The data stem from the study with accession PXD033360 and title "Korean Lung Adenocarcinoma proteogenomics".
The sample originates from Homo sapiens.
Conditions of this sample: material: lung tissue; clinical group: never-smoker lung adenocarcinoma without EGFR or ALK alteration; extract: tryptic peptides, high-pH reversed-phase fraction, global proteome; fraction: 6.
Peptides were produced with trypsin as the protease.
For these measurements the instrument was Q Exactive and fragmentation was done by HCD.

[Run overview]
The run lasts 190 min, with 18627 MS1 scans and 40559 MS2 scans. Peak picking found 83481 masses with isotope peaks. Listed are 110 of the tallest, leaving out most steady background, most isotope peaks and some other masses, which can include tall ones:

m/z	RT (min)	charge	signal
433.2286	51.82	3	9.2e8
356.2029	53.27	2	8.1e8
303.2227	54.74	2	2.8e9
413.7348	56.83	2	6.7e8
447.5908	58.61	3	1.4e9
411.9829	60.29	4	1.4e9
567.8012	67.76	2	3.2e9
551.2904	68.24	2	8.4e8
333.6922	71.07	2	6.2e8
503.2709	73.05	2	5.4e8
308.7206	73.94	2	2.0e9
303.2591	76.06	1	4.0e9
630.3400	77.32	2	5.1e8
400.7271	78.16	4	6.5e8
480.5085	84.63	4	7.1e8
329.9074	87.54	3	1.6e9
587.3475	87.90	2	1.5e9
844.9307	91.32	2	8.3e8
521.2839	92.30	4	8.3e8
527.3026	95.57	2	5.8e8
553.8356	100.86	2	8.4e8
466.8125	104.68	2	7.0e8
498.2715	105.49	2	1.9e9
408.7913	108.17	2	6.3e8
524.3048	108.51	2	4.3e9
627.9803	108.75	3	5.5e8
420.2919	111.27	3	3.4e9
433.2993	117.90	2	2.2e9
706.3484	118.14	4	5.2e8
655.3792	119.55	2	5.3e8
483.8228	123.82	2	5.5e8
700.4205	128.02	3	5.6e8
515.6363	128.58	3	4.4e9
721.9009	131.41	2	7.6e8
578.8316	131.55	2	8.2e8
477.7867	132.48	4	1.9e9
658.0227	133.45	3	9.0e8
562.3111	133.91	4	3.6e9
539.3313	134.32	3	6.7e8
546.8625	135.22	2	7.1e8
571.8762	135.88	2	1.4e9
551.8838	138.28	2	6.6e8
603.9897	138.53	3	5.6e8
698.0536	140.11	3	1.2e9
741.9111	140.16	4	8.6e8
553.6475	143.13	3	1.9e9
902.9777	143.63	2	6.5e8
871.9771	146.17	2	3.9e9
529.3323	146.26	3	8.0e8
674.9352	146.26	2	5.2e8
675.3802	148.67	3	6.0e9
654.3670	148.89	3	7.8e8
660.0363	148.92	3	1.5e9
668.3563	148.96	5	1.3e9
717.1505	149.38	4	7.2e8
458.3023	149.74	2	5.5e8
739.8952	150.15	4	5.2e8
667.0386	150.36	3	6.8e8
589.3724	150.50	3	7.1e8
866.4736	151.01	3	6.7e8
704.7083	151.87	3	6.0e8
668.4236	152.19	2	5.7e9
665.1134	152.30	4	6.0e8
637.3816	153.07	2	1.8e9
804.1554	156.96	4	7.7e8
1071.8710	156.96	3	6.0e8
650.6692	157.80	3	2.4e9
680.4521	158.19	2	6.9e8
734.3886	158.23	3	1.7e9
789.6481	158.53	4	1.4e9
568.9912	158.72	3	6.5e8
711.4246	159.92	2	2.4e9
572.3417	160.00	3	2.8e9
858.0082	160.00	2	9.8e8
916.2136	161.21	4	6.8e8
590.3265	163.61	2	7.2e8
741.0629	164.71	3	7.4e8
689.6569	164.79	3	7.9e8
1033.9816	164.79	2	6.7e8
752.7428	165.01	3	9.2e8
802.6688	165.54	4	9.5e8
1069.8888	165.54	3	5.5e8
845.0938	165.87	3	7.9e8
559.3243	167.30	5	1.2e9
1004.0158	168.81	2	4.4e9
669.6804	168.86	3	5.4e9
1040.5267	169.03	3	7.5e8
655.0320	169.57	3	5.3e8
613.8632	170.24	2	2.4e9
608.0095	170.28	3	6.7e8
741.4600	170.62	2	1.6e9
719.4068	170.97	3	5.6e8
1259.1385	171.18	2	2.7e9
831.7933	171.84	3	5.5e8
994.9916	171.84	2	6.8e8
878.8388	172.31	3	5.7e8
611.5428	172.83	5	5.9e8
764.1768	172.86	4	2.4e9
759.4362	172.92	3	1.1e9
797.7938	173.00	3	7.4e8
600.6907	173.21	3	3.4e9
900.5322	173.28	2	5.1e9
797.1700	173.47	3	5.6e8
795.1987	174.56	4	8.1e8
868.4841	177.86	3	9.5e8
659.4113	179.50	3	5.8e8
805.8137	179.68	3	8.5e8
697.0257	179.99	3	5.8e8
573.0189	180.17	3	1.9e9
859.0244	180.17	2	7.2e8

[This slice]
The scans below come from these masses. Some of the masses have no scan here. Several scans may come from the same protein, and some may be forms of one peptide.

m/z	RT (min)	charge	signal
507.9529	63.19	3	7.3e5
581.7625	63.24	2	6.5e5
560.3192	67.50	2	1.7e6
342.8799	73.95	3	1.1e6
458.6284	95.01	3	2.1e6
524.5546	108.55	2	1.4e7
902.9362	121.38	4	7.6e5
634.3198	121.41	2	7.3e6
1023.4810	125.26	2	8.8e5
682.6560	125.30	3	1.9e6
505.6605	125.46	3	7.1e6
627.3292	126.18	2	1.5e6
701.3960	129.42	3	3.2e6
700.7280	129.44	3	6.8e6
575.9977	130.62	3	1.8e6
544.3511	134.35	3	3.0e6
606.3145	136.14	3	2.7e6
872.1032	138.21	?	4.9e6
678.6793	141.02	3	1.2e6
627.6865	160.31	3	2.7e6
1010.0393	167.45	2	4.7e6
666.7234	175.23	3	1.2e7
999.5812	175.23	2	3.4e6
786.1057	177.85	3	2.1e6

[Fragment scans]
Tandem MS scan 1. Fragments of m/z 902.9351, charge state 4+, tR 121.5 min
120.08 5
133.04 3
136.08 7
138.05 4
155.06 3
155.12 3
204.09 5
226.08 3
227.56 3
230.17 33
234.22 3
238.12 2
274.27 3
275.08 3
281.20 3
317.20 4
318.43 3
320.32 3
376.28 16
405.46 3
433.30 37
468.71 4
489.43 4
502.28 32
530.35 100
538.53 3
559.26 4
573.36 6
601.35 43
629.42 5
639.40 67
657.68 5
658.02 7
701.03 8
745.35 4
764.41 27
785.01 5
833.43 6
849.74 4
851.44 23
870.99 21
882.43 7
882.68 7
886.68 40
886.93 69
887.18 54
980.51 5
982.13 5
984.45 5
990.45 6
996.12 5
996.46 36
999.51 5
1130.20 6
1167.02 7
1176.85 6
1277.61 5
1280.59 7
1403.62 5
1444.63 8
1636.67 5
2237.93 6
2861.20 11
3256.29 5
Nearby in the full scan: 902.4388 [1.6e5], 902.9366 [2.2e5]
Best candidate: [+229.1629]-SGQVYSFGC[+57.0215]NDEGALGRDTSVEGSEM[+15.9949]VPGK[+229.1629] at M+1
Conf.: high, 90%
Fragment ions:
m/z 120.08: imm. F
m/z 133.04: imm. C(cam)
m/z 136.08: imm. Y
m/z 230.17: intact tag
m/z 317.20: b1+
m/z 376.28: y1+
m/z 433.30: y2+
m/z 502.28: b3+
m/z 530.35: y3+
m/z 573.36: a4+
m/z 601.35: b4+
m/z 629.42: y4+
m/z 764.41: b5+
m/z 833.43: b6-H2O+
m/z 851.44: b6+
m/z 886.68: p-CH4SO++++
m/z 886.93: p-CH4SO++++ iso1
m/z 887.18: p-CH4SO++++ iso2
m/z 980.51: b7-H2O+
m/z 1444.63: b11+

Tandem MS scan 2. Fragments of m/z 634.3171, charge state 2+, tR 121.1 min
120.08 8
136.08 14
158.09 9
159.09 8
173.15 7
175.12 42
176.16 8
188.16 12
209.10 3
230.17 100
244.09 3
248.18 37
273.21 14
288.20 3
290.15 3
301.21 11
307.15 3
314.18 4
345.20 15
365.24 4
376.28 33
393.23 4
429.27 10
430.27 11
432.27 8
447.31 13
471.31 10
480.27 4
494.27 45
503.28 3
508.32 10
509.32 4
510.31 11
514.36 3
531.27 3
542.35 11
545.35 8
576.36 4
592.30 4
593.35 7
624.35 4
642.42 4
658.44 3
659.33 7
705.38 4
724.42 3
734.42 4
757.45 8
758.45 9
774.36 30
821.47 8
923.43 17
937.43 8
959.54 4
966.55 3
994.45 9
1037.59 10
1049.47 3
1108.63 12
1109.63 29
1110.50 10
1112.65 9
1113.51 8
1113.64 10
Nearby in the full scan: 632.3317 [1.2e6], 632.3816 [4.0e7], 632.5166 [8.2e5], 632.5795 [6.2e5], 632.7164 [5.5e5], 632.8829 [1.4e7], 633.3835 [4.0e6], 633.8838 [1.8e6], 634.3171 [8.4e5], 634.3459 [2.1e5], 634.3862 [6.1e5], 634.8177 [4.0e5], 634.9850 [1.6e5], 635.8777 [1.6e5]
Best candidate: [+229.1629]-N[+0.9840]WQDYGVR
Conf.: very high, 99%
Fragment ions:
m/z 136.08: imm. Y
m/z 158.09: y1-NH3+
m/z 159.09: imm. W
m/z 175.12: y1+
m/z 230.17: intact tag
m/z 314.18: y3-NH3+
m/z 345.20: b1+
m/z 494.27: y4+
m/z 503.28: a2+
m/z 531.27: b2+
m/z 659.33: b3+
m/z 774.36: b4+
m/z 923.43: y7+
m/z 937.43: b5+
m/z 994.45: b6+

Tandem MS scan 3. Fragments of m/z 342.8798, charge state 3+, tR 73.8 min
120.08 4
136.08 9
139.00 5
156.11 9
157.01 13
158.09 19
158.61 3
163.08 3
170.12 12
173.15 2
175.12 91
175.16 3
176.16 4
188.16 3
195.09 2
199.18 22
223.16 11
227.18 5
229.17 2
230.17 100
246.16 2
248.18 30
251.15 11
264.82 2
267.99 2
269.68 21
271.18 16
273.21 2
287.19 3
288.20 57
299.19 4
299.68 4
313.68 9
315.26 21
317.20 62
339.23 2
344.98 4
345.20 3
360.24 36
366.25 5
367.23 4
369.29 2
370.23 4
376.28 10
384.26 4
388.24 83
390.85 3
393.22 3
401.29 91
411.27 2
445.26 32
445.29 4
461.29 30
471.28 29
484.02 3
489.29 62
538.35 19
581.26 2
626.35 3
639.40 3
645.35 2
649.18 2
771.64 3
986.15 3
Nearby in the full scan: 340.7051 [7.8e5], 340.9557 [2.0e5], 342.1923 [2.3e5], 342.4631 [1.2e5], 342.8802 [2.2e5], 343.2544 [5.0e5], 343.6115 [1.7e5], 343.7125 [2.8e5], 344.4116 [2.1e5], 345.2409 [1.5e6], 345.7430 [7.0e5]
Best candidate: [+229.1629]-SATHLLR
Conf.: very high, 99%
Fragment ions:
m/z 158.09: y1-NH3+
m/z 175.12: y1+
m/z 199.18: internal LL-CO
m/z 223.16: internal HL-CO
m/z 227.18: internal LL
m/z 230.17: intact tag
m/z 251.15: internal HL
m/z 269.68: y4++
m/z 271.18: y2-NH3+
m/z 288.20: y2+
m/z 313.68: b4++
m/z 317.20: b1+
m/z 360.24: a2+
m/z 370.23: b2-H2O+
m/z 384.26: y3-NH3+
m/z 388.24: b2+
m/z 401.29: y3+
m/z 461.29: a3+
m/z 471.28: b3-H2O+
m/z 489.29: b3+
m/z 538.35: y4+
m/z 626.35: b4+
m/z 639.40: y5+

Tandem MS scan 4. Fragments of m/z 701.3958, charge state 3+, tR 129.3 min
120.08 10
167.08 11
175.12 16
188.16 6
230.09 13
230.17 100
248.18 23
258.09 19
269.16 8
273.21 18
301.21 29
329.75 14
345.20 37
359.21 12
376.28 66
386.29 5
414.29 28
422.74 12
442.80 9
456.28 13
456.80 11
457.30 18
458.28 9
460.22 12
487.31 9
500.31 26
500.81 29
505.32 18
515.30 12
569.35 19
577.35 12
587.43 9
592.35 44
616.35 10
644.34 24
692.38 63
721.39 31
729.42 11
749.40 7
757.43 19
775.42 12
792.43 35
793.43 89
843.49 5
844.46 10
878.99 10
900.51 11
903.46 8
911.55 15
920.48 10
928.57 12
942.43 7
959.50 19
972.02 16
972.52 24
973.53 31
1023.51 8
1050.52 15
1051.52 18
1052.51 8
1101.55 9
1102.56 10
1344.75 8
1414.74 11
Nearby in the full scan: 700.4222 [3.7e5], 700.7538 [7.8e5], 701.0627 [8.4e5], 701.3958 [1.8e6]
Best candidate: [+229.1629]-DLGELSQEAPGLREK[+229.1629] at M+2
Conf.: very high, 99%
Fragment ions:
m/z 230.17: intact tag
m/z 345.20: b1+
m/z 376.28: y1+
m/z 456.28: y6-NH3++
m/z 458.28: b2+
m/z 487.31: a3+
m/z 500.31: y7++
m/z 500.81: y7++ iso1
m/z 505.32: y2+
m/z 515.30: b3+
m/z 616.35: a4+
m/z 644.34: b4+
m/z 757.43: b5+
m/z 793.43: y12++
m/z 844.46: b6+
m/z 911.55: y6-NH3+
m/z 928.57: y6+
m/z 972.52: b7+
m/z 973.53: b7+ iso1
m/z 1101.55: b8+
m/z 1102.56: b8+ iso1

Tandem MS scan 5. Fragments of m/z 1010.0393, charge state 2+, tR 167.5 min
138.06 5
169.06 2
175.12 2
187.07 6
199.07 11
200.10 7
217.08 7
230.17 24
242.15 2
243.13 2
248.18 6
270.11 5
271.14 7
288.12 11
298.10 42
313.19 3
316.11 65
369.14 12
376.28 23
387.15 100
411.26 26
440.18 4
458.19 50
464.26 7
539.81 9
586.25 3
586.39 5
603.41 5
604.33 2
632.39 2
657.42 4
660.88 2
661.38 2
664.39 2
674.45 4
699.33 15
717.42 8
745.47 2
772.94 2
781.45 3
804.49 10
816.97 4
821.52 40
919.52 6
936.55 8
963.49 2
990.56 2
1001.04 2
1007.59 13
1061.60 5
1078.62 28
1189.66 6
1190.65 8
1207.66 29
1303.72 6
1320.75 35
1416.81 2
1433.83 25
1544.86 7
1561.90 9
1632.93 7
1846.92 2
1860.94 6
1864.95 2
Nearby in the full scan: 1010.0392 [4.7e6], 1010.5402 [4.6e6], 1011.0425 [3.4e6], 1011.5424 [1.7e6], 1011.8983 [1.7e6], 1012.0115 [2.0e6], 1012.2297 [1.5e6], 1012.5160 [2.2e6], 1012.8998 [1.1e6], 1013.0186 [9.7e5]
Best candidate: [+42.0106]-GSEAAQLLEAADFAARK[+229.1629]
Conf.: very high, 99%
Fragment ions:
m/z 169.06: b2-H2O+
m/z 187.07: b2+
m/z 199.07: internal SE-H2O
m/z 200.10: internal AQ
m/z 217.08: internal SE
m/z 230.17: intact tag
m/z 242.15: internal QL
m/z 243.13: internal LE
m/z 271.14: internal AAQ
m/z 288.12: a3+
m/z 298.10: b3-H2O+
m/z 313.19: internal AQL
m/z 316.11: b3+
m/z 369.14: b4-H2O+
m/z 376.28: y1+
m/z 387.15: b4+
m/z 440.18: b5-H2O+
m/z 458.19: b5+
m/z 539.81: y8++
m/z 586.25: b6+
m/z 586.39: y3-NH3+
m/z 603.41: y3+
m/z 604.33: y9++
m/z 657.42: y4-NH3+
m/z 660.88: y10++
m/z 661.38: y10++ iso1
m/z 674.45: y4+
m/z 699.33: b7+
m/z 717.42: y11++
m/z 772.94: y12-NH3++
m/z 781.45: y12++
m/z 804.49: y5-NH3+
m/z 816.97: y13++
m/z 821.52: y5+
m/z 919.52: y6-NH3+
m/z 936.55: y6+
m/z 990.56: y7-NH3+
m/z 1001.04: p-H2O++
m/z 1007.59: y7+
m/z 1061.60: y8-NH3+
m/z 1078.62: y8+
m/z 1189.66: y9-H2O+
m/z 1190.65: y9-NH3+
m/z 1207.66: y9+
m/z 1303.72: y10-NH3+
m/z 1320.75: y10+
m/z 1416.81: y11-NH3+
m/z 1433.83: y11+
m/z 1544.86: y12-NH3+
m/z 1561.90: y12+
m/z 1632.93: y13+

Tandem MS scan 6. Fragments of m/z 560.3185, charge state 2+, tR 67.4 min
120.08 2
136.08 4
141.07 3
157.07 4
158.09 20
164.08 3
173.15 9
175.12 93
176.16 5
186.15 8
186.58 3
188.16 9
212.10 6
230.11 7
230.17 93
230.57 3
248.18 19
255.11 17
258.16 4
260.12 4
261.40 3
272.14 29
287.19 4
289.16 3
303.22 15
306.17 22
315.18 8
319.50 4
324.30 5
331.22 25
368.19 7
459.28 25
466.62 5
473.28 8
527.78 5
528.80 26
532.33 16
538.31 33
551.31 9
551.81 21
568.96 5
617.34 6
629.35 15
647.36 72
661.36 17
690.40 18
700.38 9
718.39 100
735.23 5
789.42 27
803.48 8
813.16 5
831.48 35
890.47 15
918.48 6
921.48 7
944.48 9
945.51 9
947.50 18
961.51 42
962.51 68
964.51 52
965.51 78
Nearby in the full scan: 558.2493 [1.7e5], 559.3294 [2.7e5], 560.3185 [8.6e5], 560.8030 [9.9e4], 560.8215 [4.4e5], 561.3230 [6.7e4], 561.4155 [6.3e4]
Best candidate: [+229.1629]-TQTSALNR
Conf.: very high, 99%
Fragment ions:
m/z 158.09: y1-NH3+
m/z 175.12: y1+
m/z 212.10: internal QT-H2O
m/z 230.11: internal QT
m/z 230.17: intact tag
m/z 260.12: internal TSA
m/z 272.14: y2-NH3+
m/z 289.16: y2+
m/z 303.22: a1+
m/z 331.22: b1+
m/z 459.28: b2+
m/z 473.28: y4+
m/z 532.33: a3+
m/z 551.31: p-H2O++
m/z 551.81: p-NH3++
m/z 629.35: b4-H2O+
m/z 647.36: b4+
m/z 661.36: y6+
m/z 690.40: a5+
m/z 700.38: b5-H2O+
m/z 718.39: b5+
m/z 789.42: y7+
m/z 803.48: a6+
m/z 831.48: b6+

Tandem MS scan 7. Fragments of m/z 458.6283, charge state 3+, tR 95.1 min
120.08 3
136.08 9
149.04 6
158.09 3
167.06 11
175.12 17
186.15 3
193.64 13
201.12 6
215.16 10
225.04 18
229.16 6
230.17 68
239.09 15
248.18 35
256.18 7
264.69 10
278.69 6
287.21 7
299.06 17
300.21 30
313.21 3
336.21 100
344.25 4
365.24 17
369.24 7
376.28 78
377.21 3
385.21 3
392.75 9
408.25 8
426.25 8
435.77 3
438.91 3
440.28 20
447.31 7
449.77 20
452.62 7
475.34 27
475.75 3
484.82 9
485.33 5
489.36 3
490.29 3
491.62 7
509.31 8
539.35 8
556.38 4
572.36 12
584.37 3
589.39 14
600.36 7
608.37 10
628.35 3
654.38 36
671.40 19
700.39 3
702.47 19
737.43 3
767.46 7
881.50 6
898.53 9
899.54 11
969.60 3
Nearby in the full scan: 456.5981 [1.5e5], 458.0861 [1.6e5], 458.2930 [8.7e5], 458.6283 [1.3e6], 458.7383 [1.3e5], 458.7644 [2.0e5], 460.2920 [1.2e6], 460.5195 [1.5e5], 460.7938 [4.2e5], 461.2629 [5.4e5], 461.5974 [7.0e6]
Best candidate: [+229.1629]-RAVDLNVK[+229.1629] at M+1
Conf.: very high, 99%
Fragment ions:
m/z 193.64: b1++
m/z 229.16: b2++
m/z 230.17: intact tag
m/z 278.69: b3++
m/z 336.21: b4++
m/z 376.28: y1+
m/z 392.75: b5++
m/z 440.28: b2-NH3+
m/z 449.77: b6++
m/z 452.62: p-NH3+++
m/z 475.34: y2+
m/z 539.35: b3-NH3+
m/z 556.38: b3+
m/z 572.36: y3-NH3+
m/z 589.39: y3+
m/z 654.38: b4-NH3+
m/z 671.40: b4+
m/z 702.47: y4+
m/z 767.46: b5-NH3+
m/z 881.50: b6-NH3+
m/z 898.53: b6+
m/z 899.54: y6-NH3+

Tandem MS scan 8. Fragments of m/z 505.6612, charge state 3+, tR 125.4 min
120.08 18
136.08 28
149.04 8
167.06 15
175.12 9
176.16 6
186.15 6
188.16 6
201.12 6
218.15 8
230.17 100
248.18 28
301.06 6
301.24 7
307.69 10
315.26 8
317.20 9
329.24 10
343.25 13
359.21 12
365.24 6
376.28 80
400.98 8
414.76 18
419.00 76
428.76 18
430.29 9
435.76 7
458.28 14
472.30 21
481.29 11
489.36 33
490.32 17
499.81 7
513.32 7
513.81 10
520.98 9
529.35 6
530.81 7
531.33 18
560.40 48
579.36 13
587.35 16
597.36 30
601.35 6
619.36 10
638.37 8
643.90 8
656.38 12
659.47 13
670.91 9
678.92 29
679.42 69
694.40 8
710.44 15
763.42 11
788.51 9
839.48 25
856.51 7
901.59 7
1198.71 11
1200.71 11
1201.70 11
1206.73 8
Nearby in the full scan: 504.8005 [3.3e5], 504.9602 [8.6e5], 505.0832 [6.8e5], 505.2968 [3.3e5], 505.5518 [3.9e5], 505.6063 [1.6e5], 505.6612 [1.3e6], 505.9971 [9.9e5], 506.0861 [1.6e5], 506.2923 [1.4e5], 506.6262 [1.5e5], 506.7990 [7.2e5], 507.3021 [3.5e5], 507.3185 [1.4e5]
Best candidate: [+229.1629]-VERLEVALK[+229.1629]
Conf.: very high, 99%
Fragment ions:
m/z 230.17: intact tag
m/z 301.24: a1+
m/z 307.69: b3++
m/z 329.24: b1+
m/z 376.28: y1+
m/z 428.76: b5++
m/z 430.29: a2+
m/z 458.28: b2+
m/z 489.36: y2+
m/z 513.81: b7++
m/z 529.35: y7++
m/z 560.40: y3+
m/z 597.36: b3-NH3+
m/z 659.47: y4+
m/z 710.44: b4-NH3+
m/z 788.51: y5+
m/z 839.48: b5-NH3+
m/z 856.51: b5+
m/z 901.59: y6+

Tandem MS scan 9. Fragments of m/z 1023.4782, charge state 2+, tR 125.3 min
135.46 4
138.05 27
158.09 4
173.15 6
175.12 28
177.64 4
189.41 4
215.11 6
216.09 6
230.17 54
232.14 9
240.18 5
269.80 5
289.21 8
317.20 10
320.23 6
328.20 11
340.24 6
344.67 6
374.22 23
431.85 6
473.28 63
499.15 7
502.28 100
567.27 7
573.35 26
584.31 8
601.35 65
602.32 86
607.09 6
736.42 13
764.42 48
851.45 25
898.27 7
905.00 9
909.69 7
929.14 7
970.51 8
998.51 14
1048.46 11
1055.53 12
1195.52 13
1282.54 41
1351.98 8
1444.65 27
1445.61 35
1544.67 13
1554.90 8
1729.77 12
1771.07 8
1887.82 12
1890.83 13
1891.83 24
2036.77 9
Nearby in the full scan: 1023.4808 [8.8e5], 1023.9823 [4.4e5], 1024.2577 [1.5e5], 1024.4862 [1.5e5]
Best candidate: [+229.1629]-SGQVYSFGC[+57.0215]NDEGALGR
Conf.: very high, 99%
Fragment ions:
m/z 158.09: y1-NH3+
m/z 175.12: y1+
m/z 215.11: y2-NH3+
m/z 230.17: intact tag
m/z 232.14: y2+
m/z 289.21: a1+
m/z 317.20: b1+
m/z 328.20: y3-NH3+
m/z 374.22: b2+
m/z 473.28: y5+
m/z 502.28: b3+
m/z 573.35: a4+
m/z 601.35: b4+
m/z 602.32: y6+
m/z 736.42: a5+
m/z 764.42: b5+
m/z 851.45: b6+
m/z 998.51: b7+
m/z 1048.46: y10+
m/z 1055.53: b8+
m/z 1195.52: y11+
m/z 1282.54: y12+
m/z 1444.65: b11+
m/z 1445.61: y13+
m/z 1544.67: y14+
m/z 1729.77: y16+

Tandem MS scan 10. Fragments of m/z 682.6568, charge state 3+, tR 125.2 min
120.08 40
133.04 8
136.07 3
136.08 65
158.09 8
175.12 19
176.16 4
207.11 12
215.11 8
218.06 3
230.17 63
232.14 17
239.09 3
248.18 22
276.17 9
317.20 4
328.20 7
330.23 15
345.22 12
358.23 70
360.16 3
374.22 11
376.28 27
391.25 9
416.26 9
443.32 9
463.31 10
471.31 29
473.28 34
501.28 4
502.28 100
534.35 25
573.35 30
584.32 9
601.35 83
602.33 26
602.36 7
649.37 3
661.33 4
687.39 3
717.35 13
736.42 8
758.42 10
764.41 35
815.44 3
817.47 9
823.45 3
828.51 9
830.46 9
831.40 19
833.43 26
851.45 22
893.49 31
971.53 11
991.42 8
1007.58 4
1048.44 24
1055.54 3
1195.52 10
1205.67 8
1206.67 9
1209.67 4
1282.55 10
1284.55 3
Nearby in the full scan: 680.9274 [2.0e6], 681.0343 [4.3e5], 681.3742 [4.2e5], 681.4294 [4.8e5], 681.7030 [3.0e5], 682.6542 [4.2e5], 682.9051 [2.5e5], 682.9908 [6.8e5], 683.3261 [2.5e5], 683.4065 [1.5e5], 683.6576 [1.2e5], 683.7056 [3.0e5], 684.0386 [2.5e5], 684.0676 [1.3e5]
Same neutral mass as scan 9, at another charge and at about the same time. The peaks in common include that scan's b8+, y1+, y2+, y5+, y6+, y10+, y11+ and y12+.
Best candidate: [+229.1629]-SGQVYSFGC[+57.0215]NDEGALGR
Conf.: very high, 99%
Fragment ions:
m/z 120.08: imm. F
m/z 133.04: imm. C(cam)
m/z 136.08: imm. Y
m/z 158.09: y1-NH3+
m/z 175.12: y1+
m/z 215.11: y2-NH3+
m/z 218.06: internal GC[+57.0215]
m/z 230.17: intact tag
m/z 232.14: y2+
m/z 317.20: b1+
m/z 328.20: y3-NH3+
m/z 345.22: y3+
m/z 374.22: b2+
m/z 416.26: y4+
m/z 473.28: y5+
m/z 502.28: b3+
m/z 573.35: a4+
m/z 601.35: b4+
m/z 602.33: y6+
m/z 717.35: y7+
m/z 736.42: a5+
m/z 764.41: b5+
m/z 823.45: a6+
m/z 831.40: y8+
m/z 833.43: b6-H2O+
m/z 851.45: b6+
m/z 991.42: y9+
m/z 1048.44: y10+
m/z 1055.54: b8+
m/z 1195.52: y11+
m/z 1282.55: y12+
Apparently also in the isolation window: [+229.1629]-QIPFDASK[+229.1629]/2 at m/z 682.40, with y1+ 376.28, y2+ 463.31, b2+ 471.31, y3+ 534.35, y4+ 649.37, b5+ 830.46, y6+ 893.49

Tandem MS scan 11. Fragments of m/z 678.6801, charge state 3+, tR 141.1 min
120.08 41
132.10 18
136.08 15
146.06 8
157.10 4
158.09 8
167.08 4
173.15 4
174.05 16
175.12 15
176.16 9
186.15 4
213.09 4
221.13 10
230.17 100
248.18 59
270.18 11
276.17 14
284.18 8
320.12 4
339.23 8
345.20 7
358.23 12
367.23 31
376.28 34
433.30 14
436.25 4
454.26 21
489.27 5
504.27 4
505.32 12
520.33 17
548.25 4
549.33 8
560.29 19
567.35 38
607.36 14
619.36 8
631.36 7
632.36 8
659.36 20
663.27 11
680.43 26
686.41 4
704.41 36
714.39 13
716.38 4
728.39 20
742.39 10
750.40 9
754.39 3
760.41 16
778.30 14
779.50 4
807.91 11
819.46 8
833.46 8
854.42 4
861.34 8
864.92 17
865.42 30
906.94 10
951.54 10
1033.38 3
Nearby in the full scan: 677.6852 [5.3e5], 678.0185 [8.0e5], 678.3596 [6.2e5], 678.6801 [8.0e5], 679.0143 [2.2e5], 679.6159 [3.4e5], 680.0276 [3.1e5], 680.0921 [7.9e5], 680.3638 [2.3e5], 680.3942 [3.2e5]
Best candidate: [+229.1629]-HSLLVGDFREDDDTAL at M+2
Conf.: very high, 99%
Fragment ions:
m/z 120.08: imm. F
m/z 132.10: y1+
m/z 230.17: intact tag
m/z 284.18: b3++
m/z 320.12: internal GDF
m/z 339.23: a1+
m/z 367.23: b1+
m/z 436.25: b2-H2O+
m/z 454.26: b2+
m/z 548.25: internal DFRE
m/z 549.33: b3-H2O+
m/z 567.35: b3+
m/z 680.43: b4+
m/z 779.50: b5+
m/z 864.92: b13++
m/z 865.42: b13++ iso1
m/z 951.54: b7+

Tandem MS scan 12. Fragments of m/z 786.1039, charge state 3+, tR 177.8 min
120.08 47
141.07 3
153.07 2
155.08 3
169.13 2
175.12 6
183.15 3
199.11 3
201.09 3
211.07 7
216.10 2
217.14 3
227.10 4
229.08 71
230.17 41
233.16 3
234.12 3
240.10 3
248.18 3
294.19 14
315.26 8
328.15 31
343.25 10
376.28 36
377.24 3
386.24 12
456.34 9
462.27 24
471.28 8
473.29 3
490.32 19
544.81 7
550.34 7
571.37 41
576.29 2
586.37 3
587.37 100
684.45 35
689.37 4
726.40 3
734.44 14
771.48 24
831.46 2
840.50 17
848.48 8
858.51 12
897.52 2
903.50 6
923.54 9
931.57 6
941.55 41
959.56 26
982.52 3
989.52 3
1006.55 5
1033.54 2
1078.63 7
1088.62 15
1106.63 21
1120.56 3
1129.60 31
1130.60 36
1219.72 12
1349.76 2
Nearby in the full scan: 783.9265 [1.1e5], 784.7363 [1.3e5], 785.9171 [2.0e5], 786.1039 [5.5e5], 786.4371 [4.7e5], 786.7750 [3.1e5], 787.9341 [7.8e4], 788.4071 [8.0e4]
Best candidate: [+229.1629]-ILDLSSTFLMGTNFPNK[+229.1629]
Conf.: very high, 99%
Fragment ions:
m/z 120.08: imm. F
m/z 216.10: internal TN
m/z 230.17: intact tag
m/z 294.19: y3++
m/z 315.26: a1+
m/z 343.25: b1+
m/z 376.28: y1+
m/z 456.34: b2+
m/z 473.29: y2-NH3+
m/z 490.32: y2+
m/z 571.37: b3+
m/z 587.37: y3+
m/z 684.45: b4+
m/z 734.44: y4+
m/z 771.48: b5+
m/z 831.46: y5-NH3+
m/z 840.50: b6-H2O+
m/z 848.48: y5+
m/z 858.51: b6+
m/z 931.57: a7+
m/z 941.55: b7-H2O+
m/z 959.56: b7+
m/z 989.52: y7-NH3+
m/z 1006.55: y7+
m/z 1078.63: a8+
m/z 1088.62: b8-H2O+
m/z 1106.63: b8+
m/z 1120.56: y8-NH3+
m/z 1219.72: b9+

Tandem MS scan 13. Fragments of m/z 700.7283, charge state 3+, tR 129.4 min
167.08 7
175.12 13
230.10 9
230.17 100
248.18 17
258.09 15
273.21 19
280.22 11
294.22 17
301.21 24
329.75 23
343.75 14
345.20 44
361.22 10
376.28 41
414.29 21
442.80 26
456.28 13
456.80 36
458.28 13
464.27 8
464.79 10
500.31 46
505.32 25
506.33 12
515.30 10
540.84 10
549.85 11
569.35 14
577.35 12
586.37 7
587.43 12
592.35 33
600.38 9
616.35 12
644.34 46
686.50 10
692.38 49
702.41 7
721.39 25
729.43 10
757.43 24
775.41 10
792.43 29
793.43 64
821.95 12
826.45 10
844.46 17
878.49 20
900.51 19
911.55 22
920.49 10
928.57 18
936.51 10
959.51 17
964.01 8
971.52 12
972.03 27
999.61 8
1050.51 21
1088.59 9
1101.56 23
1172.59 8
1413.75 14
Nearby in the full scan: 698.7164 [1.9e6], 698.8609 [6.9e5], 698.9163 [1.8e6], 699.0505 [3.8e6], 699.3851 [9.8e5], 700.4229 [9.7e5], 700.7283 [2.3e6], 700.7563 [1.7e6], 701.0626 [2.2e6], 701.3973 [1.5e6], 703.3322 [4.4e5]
Best candidate: [+229.1629]-DLGELSQEAPGLREK[+229.1629]
Conf.: very high, 99%
Fragment ions:
m/z 230.17: intact tag
m/z 345.20: b1+
m/z 376.28: y1+
m/z 456.28: y6-NH3++
m/z 458.28: b2+
m/z 464.79: y6++
m/z 500.31: y7++
m/z 505.32: y2+
m/z 515.30: b3+
m/z 616.35: a4+
m/z 644.34: b4+
m/z 757.43: b5+
m/z 821.95: y13++
m/z 826.45: b6-H2O+
m/z 844.46: b6+
m/z 878.49: y14++
m/z 911.55: y6-NH3+
m/z 928.57: y6+
m/z 999.61: y7+
m/z 1101.56: b8+
m/z 1172.59: b9+

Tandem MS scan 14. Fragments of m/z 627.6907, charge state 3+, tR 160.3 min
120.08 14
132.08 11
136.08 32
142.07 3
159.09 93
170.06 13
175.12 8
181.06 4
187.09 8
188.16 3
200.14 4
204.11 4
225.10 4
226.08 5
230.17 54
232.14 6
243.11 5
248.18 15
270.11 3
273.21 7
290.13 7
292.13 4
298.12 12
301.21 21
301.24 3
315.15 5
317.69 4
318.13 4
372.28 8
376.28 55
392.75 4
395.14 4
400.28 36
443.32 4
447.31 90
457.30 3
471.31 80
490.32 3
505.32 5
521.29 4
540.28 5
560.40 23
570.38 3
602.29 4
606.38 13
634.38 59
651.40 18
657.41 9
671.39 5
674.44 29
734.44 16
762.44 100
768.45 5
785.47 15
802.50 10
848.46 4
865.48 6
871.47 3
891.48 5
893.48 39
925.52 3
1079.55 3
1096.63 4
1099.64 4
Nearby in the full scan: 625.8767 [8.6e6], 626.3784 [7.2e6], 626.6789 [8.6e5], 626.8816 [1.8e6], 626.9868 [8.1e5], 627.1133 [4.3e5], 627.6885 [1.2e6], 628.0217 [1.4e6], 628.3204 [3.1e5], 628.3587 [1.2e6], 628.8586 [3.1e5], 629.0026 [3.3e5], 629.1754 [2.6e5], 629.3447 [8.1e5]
Best candidate: [+229.1629]-AVAYQMWQNLAK[+229.1629]
Conf.: high, 90%
Fragment ions:
m/z 136.08: imm. Y
m/z 159.09: imm. W
m/z 230.17: intact tag
m/z 243.11: internal QN
m/z 273.21: a1+
m/z 290.13: internal MW-CO
m/z 292.13: internal YQ
m/z 301.21: b1+
m/z 315.15: internal WQ
m/z 318.13: internal MW
m/z 372.28: a2+
m/z 376.28: y1+
m/z 400.28: b2+
m/z 443.32: a3+
m/z 447.31: y2+
m/z 471.31: b3+
m/z 560.40: y3+
m/z 606.38: a4+
m/z 634.38: b4+
m/z 657.41: y4-NH3+
m/z 674.44: y4+
m/z 734.44: a5+
m/z 762.44: b5+
m/z 785.47: y5-NH3+
m/z 802.50: y5+
m/z 865.48: a6+
m/z 893.48: b6+
m/z 1079.55: b7+

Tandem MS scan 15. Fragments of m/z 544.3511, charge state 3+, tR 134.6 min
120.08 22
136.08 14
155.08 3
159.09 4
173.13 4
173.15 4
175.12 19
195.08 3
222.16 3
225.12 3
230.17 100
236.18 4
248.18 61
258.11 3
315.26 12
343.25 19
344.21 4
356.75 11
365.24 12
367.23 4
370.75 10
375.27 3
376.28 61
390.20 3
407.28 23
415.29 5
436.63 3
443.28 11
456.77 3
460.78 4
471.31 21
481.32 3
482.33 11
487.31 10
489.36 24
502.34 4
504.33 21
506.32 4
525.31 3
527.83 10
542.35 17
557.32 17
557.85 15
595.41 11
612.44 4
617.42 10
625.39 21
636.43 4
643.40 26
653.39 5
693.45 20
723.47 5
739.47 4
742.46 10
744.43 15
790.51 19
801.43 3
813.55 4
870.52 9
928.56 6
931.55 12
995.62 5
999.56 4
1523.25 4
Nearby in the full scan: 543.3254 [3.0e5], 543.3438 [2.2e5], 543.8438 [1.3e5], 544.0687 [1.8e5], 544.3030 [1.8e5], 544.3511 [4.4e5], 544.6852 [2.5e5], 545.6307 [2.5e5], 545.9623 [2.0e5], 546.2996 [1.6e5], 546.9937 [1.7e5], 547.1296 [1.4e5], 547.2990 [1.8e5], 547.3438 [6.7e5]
Best candidate: [+229.1629]-RLLQTPGFLK[+229.1629]
Conf.: high, 95%
Fragment ions:
m/z 120.08: imm. F
m/z 230.17: intact tag
m/z 370.75: b4++
m/z 376.28: y1+
m/z 482.33: b2-NH3+
m/z 489.36: y2+
m/z 557.85: y8-H2O++
m/z 595.41: b3-NH3+
m/z 612.44: b3+
m/z 636.43: y3+
m/z 693.45: y4+
m/z 723.47: b4-NH3+
m/z 790.51: y5+
m/z 995.62: b7+

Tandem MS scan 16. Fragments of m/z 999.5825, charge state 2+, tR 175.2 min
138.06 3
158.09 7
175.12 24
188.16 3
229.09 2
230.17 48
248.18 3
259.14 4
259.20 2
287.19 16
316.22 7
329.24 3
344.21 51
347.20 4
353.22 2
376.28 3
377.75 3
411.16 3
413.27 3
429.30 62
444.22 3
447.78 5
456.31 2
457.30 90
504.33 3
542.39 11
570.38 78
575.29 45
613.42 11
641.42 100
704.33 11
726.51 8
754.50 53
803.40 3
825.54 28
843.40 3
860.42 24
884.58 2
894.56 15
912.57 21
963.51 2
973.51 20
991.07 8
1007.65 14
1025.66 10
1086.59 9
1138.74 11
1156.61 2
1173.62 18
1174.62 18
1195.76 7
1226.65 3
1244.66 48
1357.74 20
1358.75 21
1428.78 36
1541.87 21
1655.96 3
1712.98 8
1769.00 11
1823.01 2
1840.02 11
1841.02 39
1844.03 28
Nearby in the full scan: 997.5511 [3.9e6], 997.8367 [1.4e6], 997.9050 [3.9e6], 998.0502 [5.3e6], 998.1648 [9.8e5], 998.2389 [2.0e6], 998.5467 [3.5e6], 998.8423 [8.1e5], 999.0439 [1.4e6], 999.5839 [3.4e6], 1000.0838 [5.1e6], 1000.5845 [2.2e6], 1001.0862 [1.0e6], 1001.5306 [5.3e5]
Best candidate: [+229.1629]-GGILAIASLIGVEGGNATR
Conf.: very high, 99%
Fragment ions:
m/z 158.09: y1-NH3+
m/z 175.12: y1+
m/z 229.09: internal GGN
m/z 230.17: intact tag
m/z 259.14: y2-NH3+
m/z 259.20: a1+
m/z 287.19: b1+
m/z 316.22: a2+
m/z 344.21: b2+
m/z 347.20: y3+
m/z 429.30: a3+
m/z 444.22: y4-NH3+
m/z 457.30: b3+
m/z 542.39: a4+
m/z 570.38: b4+
m/z 575.29: y6+
m/z 613.42: a5+
m/z 641.42: b5+
m/z 704.33: y7+
m/z 726.51: a6+
m/z 754.50: b6+
m/z 803.40: y8+
m/z 825.54: b7+
m/z 843.40: y9-NH3+
m/z 860.42: y9+
m/z 884.58: a8+
m/z 894.56: b8-H2O+
m/z 912.57: b8+
m/z 973.51: y10+
m/z 991.07: p-NH3++
m/z 1007.65: b9-H2O+
m/z 1025.66: b9+
m/z 1086.59: y11+
m/z 1138.74: b10+
m/z 1173.62: y12+
m/z 1174.62: y12+ iso1
m/z 1195.76: b11+
m/z 1226.65: y13-H2O+
m/z 1244.66: y13+
m/z 1357.74: y14+
m/z 1358.75: y14+ iso1
m/z 1428.78: y15+
m/z 1541.87: y16+

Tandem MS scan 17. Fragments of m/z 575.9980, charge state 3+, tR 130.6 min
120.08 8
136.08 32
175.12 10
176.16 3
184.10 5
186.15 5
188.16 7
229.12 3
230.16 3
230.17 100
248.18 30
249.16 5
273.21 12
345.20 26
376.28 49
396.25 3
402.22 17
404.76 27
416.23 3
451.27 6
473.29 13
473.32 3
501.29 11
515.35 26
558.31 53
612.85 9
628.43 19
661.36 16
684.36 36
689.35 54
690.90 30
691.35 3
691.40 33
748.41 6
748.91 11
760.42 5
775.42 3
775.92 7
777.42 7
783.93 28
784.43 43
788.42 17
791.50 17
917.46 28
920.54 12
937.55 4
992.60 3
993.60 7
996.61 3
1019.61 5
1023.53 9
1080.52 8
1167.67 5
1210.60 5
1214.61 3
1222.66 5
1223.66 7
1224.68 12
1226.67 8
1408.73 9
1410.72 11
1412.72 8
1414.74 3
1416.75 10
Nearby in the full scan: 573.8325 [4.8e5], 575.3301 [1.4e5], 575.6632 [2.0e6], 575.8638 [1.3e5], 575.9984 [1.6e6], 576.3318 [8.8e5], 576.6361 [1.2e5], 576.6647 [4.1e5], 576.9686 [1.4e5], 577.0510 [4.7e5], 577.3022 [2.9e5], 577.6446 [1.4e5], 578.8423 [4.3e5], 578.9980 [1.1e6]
Best candidate: [+229.1629]-DGVGMVEYLRK[+229.1629] at M+1
Conf.: very high, 99%
Fragment ions:
m/z 136.08: imm. Y
m/z 229.12: internal VE
m/z 230.17: intact tag
m/z 345.20: b1+
m/z 376.28: y1+
m/z 396.25: y4-NH3++
m/z 402.22: b2+
m/z 404.76: y4++
m/z 473.29: a3+
m/z 501.29: b3+
m/z 515.35: y2-NH3+
m/z 558.31: b4+
m/z 612.85: y8++
m/z 628.43: y3-NH3+
m/z 661.36: a5+
m/z 689.35: b5+
m/z 690.90: y10++
m/z 691.40: y10++ iso1
m/z 760.42: a6+
m/z 788.42: b6+
m/z 791.50: y4-NH3+
m/z 917.46: b7+
m/z 920.54: y5-NH3+
m/z 1019.61: y6-NH3+
m/z 1080.52: b8+
m/z 1167.67: y7+

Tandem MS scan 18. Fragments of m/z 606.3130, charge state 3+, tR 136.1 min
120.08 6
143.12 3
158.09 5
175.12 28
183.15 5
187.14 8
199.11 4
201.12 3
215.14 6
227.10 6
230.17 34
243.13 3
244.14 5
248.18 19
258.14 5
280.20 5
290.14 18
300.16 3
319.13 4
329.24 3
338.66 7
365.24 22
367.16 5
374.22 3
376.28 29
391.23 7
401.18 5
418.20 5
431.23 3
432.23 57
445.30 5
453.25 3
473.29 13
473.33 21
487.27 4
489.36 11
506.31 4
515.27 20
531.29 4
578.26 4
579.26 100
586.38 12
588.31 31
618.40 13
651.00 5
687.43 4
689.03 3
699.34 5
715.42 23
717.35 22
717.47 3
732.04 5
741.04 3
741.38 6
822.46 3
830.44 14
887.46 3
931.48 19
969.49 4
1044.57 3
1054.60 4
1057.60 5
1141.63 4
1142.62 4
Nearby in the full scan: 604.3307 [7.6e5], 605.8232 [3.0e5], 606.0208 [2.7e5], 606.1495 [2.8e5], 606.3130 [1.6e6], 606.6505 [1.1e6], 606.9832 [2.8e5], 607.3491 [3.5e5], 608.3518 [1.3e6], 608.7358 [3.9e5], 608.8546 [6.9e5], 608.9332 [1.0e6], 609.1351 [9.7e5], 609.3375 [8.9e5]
Best candidate: [+229.1629]-SDM[+15.9949]PPLTLEGIQDR
Conf.: very high, 99%
Fragment ions:
m/z 158.09: y1-NH3+
m/z 175.12: y1+
m/z 187.14: internal LT-CO
m/z 215.14: internal LT
m/z 230.17: intact tag
m/z 243.13: internal LE
m/z 300.16: internal LEG
m/z 401.18: y3-NH3+
m/z 418.20: y3+
m/z 432.23: b2+
m/z 515.27: b3-CH4SO+
m/z 531.29: y4+
m/z 579.26: b3+
m/z 588.31: y5+
m/z 699.34: y6-H2O+
m/z 717.35: y6+
m/z 822.46: b6-CH4SO+
m/z 830.44: y7+
m/z 931.48: y8+
m/z 969.49: b7-H2O+
m/z 1044.57: y9+

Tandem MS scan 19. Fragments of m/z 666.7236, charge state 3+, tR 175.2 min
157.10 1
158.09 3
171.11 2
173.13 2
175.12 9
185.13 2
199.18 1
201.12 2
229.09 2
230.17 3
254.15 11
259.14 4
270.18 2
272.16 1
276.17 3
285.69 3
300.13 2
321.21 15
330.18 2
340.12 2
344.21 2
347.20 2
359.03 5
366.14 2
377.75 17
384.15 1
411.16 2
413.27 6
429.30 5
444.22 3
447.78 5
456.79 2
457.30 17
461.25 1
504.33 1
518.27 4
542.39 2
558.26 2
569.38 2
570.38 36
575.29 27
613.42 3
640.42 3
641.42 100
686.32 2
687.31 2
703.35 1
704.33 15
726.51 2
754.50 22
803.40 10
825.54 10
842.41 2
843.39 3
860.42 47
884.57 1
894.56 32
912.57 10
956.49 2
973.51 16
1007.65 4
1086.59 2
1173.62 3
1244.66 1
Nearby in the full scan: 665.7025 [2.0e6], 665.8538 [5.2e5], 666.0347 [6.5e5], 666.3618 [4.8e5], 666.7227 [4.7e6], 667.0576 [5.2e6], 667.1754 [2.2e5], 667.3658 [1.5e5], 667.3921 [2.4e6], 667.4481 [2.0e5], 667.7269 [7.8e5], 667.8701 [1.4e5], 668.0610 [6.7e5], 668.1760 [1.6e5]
The same neutral mass as scan 16, in a different charge state and at about the same time. The peaks in common include scan 16's y6+, y7+, y8+, y9+, y10+, y11+, y12+ and y13+.
Best candidate: [+229.1629]-GGILAIASLIGVEGGNATR
Conf.: very high, 99%
Fragment ions:
m/z 157.10: internal GV
m/z 158.09: y1-NH3+
m/z 171.11: internal GI
m/z 173.13: internal SL-CO
m/z 175.12: y1+
m/z 185.13: internal LA
m/z 201.12: internal SL
m/z 229.09: internal GGN
m/z 230.17: intact tag
m/z 254.15: internal IAS-H2O
m/z 259.14: y2-NH3+
m/z 270.18: internal IGV
m/z 272.16: internal IAS
m/z 276.17: y2+
m/z 300.13: internal GGNA
m/z 330.18: y3-NH3+
m/z 344.21: b2+
m/z 347.20: y3+
m/z 429.30: a3+
m/z 444.22: y4-NH3+
m/z 457.30: b3+
m/z 461.25: y4+
m/z 518.27: y5+
m/z 542.39: a4+
m/z 558.26: y6-NH3+
m/z 570.38: b4+
m/z 575.29: y6+
m/z 613.42: a5+
m/z 641.42: b5+
m/z 686.32: y7-H2O+
m/z 687.31: y7-NH3+
m/z 704.33: y7+
m/z 726.51: a6+
m/z 754.50: b6+
m/z 803.40: y8+
m/z 825.54: b7+
m/z 842.41: y9-H2O+
m/z 843.39: y9-NH3+
m/z 860.42: y9+
m/z 884.57: a8+
m/z 894.56: b8-H2O+
m/z 912.57: b8+
m/z 956.49: y10-NH3+
m/z 973.51: y10+
m/z 1007.65: b9-H2O+
m/z 1086.59: y11+
m/z 1173.62: y12+
m/z 1244.66: y13+

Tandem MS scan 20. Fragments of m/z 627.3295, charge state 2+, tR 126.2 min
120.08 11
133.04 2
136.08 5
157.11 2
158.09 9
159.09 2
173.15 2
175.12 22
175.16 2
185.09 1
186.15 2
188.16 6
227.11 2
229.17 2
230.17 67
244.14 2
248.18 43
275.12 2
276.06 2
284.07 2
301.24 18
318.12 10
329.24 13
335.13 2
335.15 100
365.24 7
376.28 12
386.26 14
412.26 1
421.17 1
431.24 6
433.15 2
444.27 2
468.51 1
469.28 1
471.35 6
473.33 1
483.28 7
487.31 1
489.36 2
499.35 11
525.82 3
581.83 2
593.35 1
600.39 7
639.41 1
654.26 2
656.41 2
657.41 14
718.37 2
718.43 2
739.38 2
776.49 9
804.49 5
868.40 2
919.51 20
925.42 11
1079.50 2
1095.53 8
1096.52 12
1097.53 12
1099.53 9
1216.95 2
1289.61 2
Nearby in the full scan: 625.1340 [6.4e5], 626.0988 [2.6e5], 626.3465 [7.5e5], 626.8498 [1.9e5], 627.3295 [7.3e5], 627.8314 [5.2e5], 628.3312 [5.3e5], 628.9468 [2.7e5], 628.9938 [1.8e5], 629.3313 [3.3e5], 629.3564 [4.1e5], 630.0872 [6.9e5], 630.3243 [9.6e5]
Best candidate: [+229.1629]-VGLTGFDC[+57.0215]R
Conf.: very high, 99%
Fragment ions:
m/z 120.08: imm. F
m/z 133.04: imm. C(cam)
m/z 157.11: y1-H2O+
m/z 158.09: y1-NH3+
m/z 175.12: y1+
m/z 230.17: intact tag
m/z 276.06: internal DC[+57.0215]
m/z 301.24: a1+
m/z 318.12: y2-NH3+
m/z 329.24: b1+
m/z 335.15: y2+
m/z 386.26: b2+
m/z 421.17: internal TGFD
m/z 433.15: y3-NH3+
m/z 471.35: a3+
m/z 499.35: b3+
m/z 600.39: b4+
m/z 639.41: b5-H2O+
m/z 654.26: y5+
m/z 657.41: b5+
m/z 776.49: a6+
m/z 804.49: b6+
m/z 868.40: y7+
m/z 919.51: b7+
m/z 925.42: y8+

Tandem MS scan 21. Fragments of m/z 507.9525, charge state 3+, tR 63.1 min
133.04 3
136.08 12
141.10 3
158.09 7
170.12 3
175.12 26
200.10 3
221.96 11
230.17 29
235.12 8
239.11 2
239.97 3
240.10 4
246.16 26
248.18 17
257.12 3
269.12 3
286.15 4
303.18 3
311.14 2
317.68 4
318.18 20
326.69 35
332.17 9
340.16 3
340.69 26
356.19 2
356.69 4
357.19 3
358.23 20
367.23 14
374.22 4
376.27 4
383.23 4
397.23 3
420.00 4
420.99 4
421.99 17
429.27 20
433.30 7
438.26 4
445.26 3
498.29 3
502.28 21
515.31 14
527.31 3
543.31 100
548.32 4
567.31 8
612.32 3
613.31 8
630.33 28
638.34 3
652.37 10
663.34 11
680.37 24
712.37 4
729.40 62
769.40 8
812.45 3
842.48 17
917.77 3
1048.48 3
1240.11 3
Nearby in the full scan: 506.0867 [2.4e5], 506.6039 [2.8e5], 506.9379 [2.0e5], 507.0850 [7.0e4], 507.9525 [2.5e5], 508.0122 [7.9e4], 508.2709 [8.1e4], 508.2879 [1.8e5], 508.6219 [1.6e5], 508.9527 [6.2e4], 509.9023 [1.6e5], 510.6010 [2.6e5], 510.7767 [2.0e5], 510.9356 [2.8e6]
Best candidate: [+229.1629]-QANHIVQQAQR
Conf.: very high, 99%
Fragment ions:
m/z 158.09: y1-NH3+
m/z 175.12: y1+
m/z 200.10: internal QA
m/z 230.17: intact tag
m/z 257.12: internal QQ
m/z 286.15: y2-NH3+
m/z 303.18: y2+
m/z 332.17: b4-NH3++
m/z 340.69: b4++
m/z 356.19: internal VQQ
m/z 356.69: y6-NH3++
m/z 357.19: y3-NH3+
m/z 358.23: b1+
m/z 374.22: y3+
m/z 397.23: b5++
m/z 429.27: b2+
m/z 515.31: a3+
m/z 543.31: b3+
m/z 613.31: y5-NH3+
m/z 630.33: y5+
m/z 652.37: a4+
m/z 663.34: b4-NH3+
m/z 680.37: b4+
m/z 712.37: y6-NH3+
m/z 729.40: y6+
m/z 842.48: y7+

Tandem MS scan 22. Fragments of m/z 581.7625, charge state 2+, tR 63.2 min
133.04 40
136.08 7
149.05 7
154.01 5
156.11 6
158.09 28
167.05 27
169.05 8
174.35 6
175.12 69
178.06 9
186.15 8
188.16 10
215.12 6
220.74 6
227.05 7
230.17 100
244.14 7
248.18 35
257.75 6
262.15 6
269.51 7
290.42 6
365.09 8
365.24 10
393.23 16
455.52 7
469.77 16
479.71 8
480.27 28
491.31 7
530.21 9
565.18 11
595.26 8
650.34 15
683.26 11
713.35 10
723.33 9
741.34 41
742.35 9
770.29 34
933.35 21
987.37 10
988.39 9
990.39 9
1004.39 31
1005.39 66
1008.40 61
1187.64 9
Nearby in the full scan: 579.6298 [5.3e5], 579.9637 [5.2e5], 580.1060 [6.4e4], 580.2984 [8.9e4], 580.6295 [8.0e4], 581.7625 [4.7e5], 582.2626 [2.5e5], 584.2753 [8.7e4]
Best candidate: [+229.1629]-YSTC[+57.0215]C[+57.0215]SR
Conf.: very high, 98%
Fragment ions:
m/z 133.04: imm. C(cam)
m/z 136.08: imm. Y
m/z 158.09: y1-NH3+
m/z 175.12: y1+
m/z 230.17: intact tag
m/z 244.14: y2-H2O+
m/z 262.15: y2+
m/z 365.24: a1+
m/z 393.23: b1+
m/z 480.27: b2+
m/z 565.18: y4-NH3+
m/z 683.26: y5+
m/z 713.35: a4+
m/z 723.33: b4-H2O+
m/z 741.34: b4+
m/z 770.29: y6+

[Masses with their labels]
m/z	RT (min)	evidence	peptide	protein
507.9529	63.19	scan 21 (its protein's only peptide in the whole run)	[+229.1629]-QANHIVQQAQR	PHLDB2 (rests on one peptide)
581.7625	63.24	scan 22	[+229.1629]-YSTC[+57.0215]C[+57.0215]SR	POGZ
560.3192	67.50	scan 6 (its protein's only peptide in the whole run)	[+229.1629]-TQTSALNR	CROCC (rests on one peptide)
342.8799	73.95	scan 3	[+229.1629]-SATHLLR	ANXA8 (or a close relative)
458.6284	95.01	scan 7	[+229.1629]-RAVDLNVK[+229.1629] at M+1	MIPEP
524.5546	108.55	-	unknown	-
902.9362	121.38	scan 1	[+229.1629]-SGQVYSFGC[+57.0215]NDEGALGRDTSVEGSEM[+15.9949]VPGK[+229.1629] at M+1	RCC1
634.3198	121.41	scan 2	[+229.1629]-N[+0.9840]WQDYGVR	MZB1
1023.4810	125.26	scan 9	[+229.1629]-SGQVYSFGC[+57.0215]NDEGALGR	RCC1
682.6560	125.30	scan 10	[+229.1629]-SGQVYSFGC[+57.0215]NDEGALGR	RCC1
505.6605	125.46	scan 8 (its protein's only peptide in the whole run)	[+229.1629]-VERLEVALK[+229.1629]	OPTN (rests on one peptide)
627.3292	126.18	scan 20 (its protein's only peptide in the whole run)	[+229.1629]-VGLTGFDC[+57.0215]R	ZFAND5 (rests on one peptide)
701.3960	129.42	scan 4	[+229.1629]-DLGELSQEAPGLREK[+229.1629] at M+2	PLEKHO2
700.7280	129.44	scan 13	[+229.1629]-DLGELSQEAPGLREK[+229.1629]	PLEKHO2
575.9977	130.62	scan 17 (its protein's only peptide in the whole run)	[+229.1629]-DGVGMVEYLRK[+229.1629] at M+1	SRSF9 (rests on one peptide)
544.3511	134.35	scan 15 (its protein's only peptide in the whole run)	[+229.1629]-RLLQTPGFLK[+229.1629]	DERL3 (rests on one peptide)
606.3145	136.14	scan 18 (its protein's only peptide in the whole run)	[+229.1629]-SDM[+15.9949]PPLTLEGIQDR	NDUFAB1 (rests on one peptide)
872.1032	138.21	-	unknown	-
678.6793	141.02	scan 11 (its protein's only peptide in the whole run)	[+229.1629]-HSLLVGDFREDDDTAL at M+2	ATP7A (rests on one peptide)
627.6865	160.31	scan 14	[+229.1629]-AVAYQMWQNLAK[+229.1629]	MZB1
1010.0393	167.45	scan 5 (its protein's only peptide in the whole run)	[+42.0106]-GSEAAQLLEAADFAARK[+229.1629]	HDDC3 (rests on one peptide)
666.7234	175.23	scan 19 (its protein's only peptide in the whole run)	[+229.1629]-GGILAIASLIGVEGGNATR	MTOR (rests on one peptide)
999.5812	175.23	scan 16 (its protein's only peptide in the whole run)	[+229.1629]-GGILAIASLIGVEGGNATR	MTOR (rests on one peptide)
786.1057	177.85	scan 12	[+229.1629]-ILDLSSTFLMGTNFPNK[+229.1629]	MIPEP

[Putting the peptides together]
- Scans 1, 9 and 10: 2 peptides of Regulator of chromosome condensation (RCC1, P18754). These scans cover residues 85-114 of its 421 residues.
- Scans 2 and 14: 2 peptides of Marginal zone B- and B1-cell-specific protein (MZB1, Q8WU39). These scans cover residues 55-66 and 98-105 of its 189 residues.
- Scans 7 and 12: 2 peptides of Mitochondrial intermediate peptidase (MIPEP, Q99797). These scans cover residues 204-228 of its 713 residues.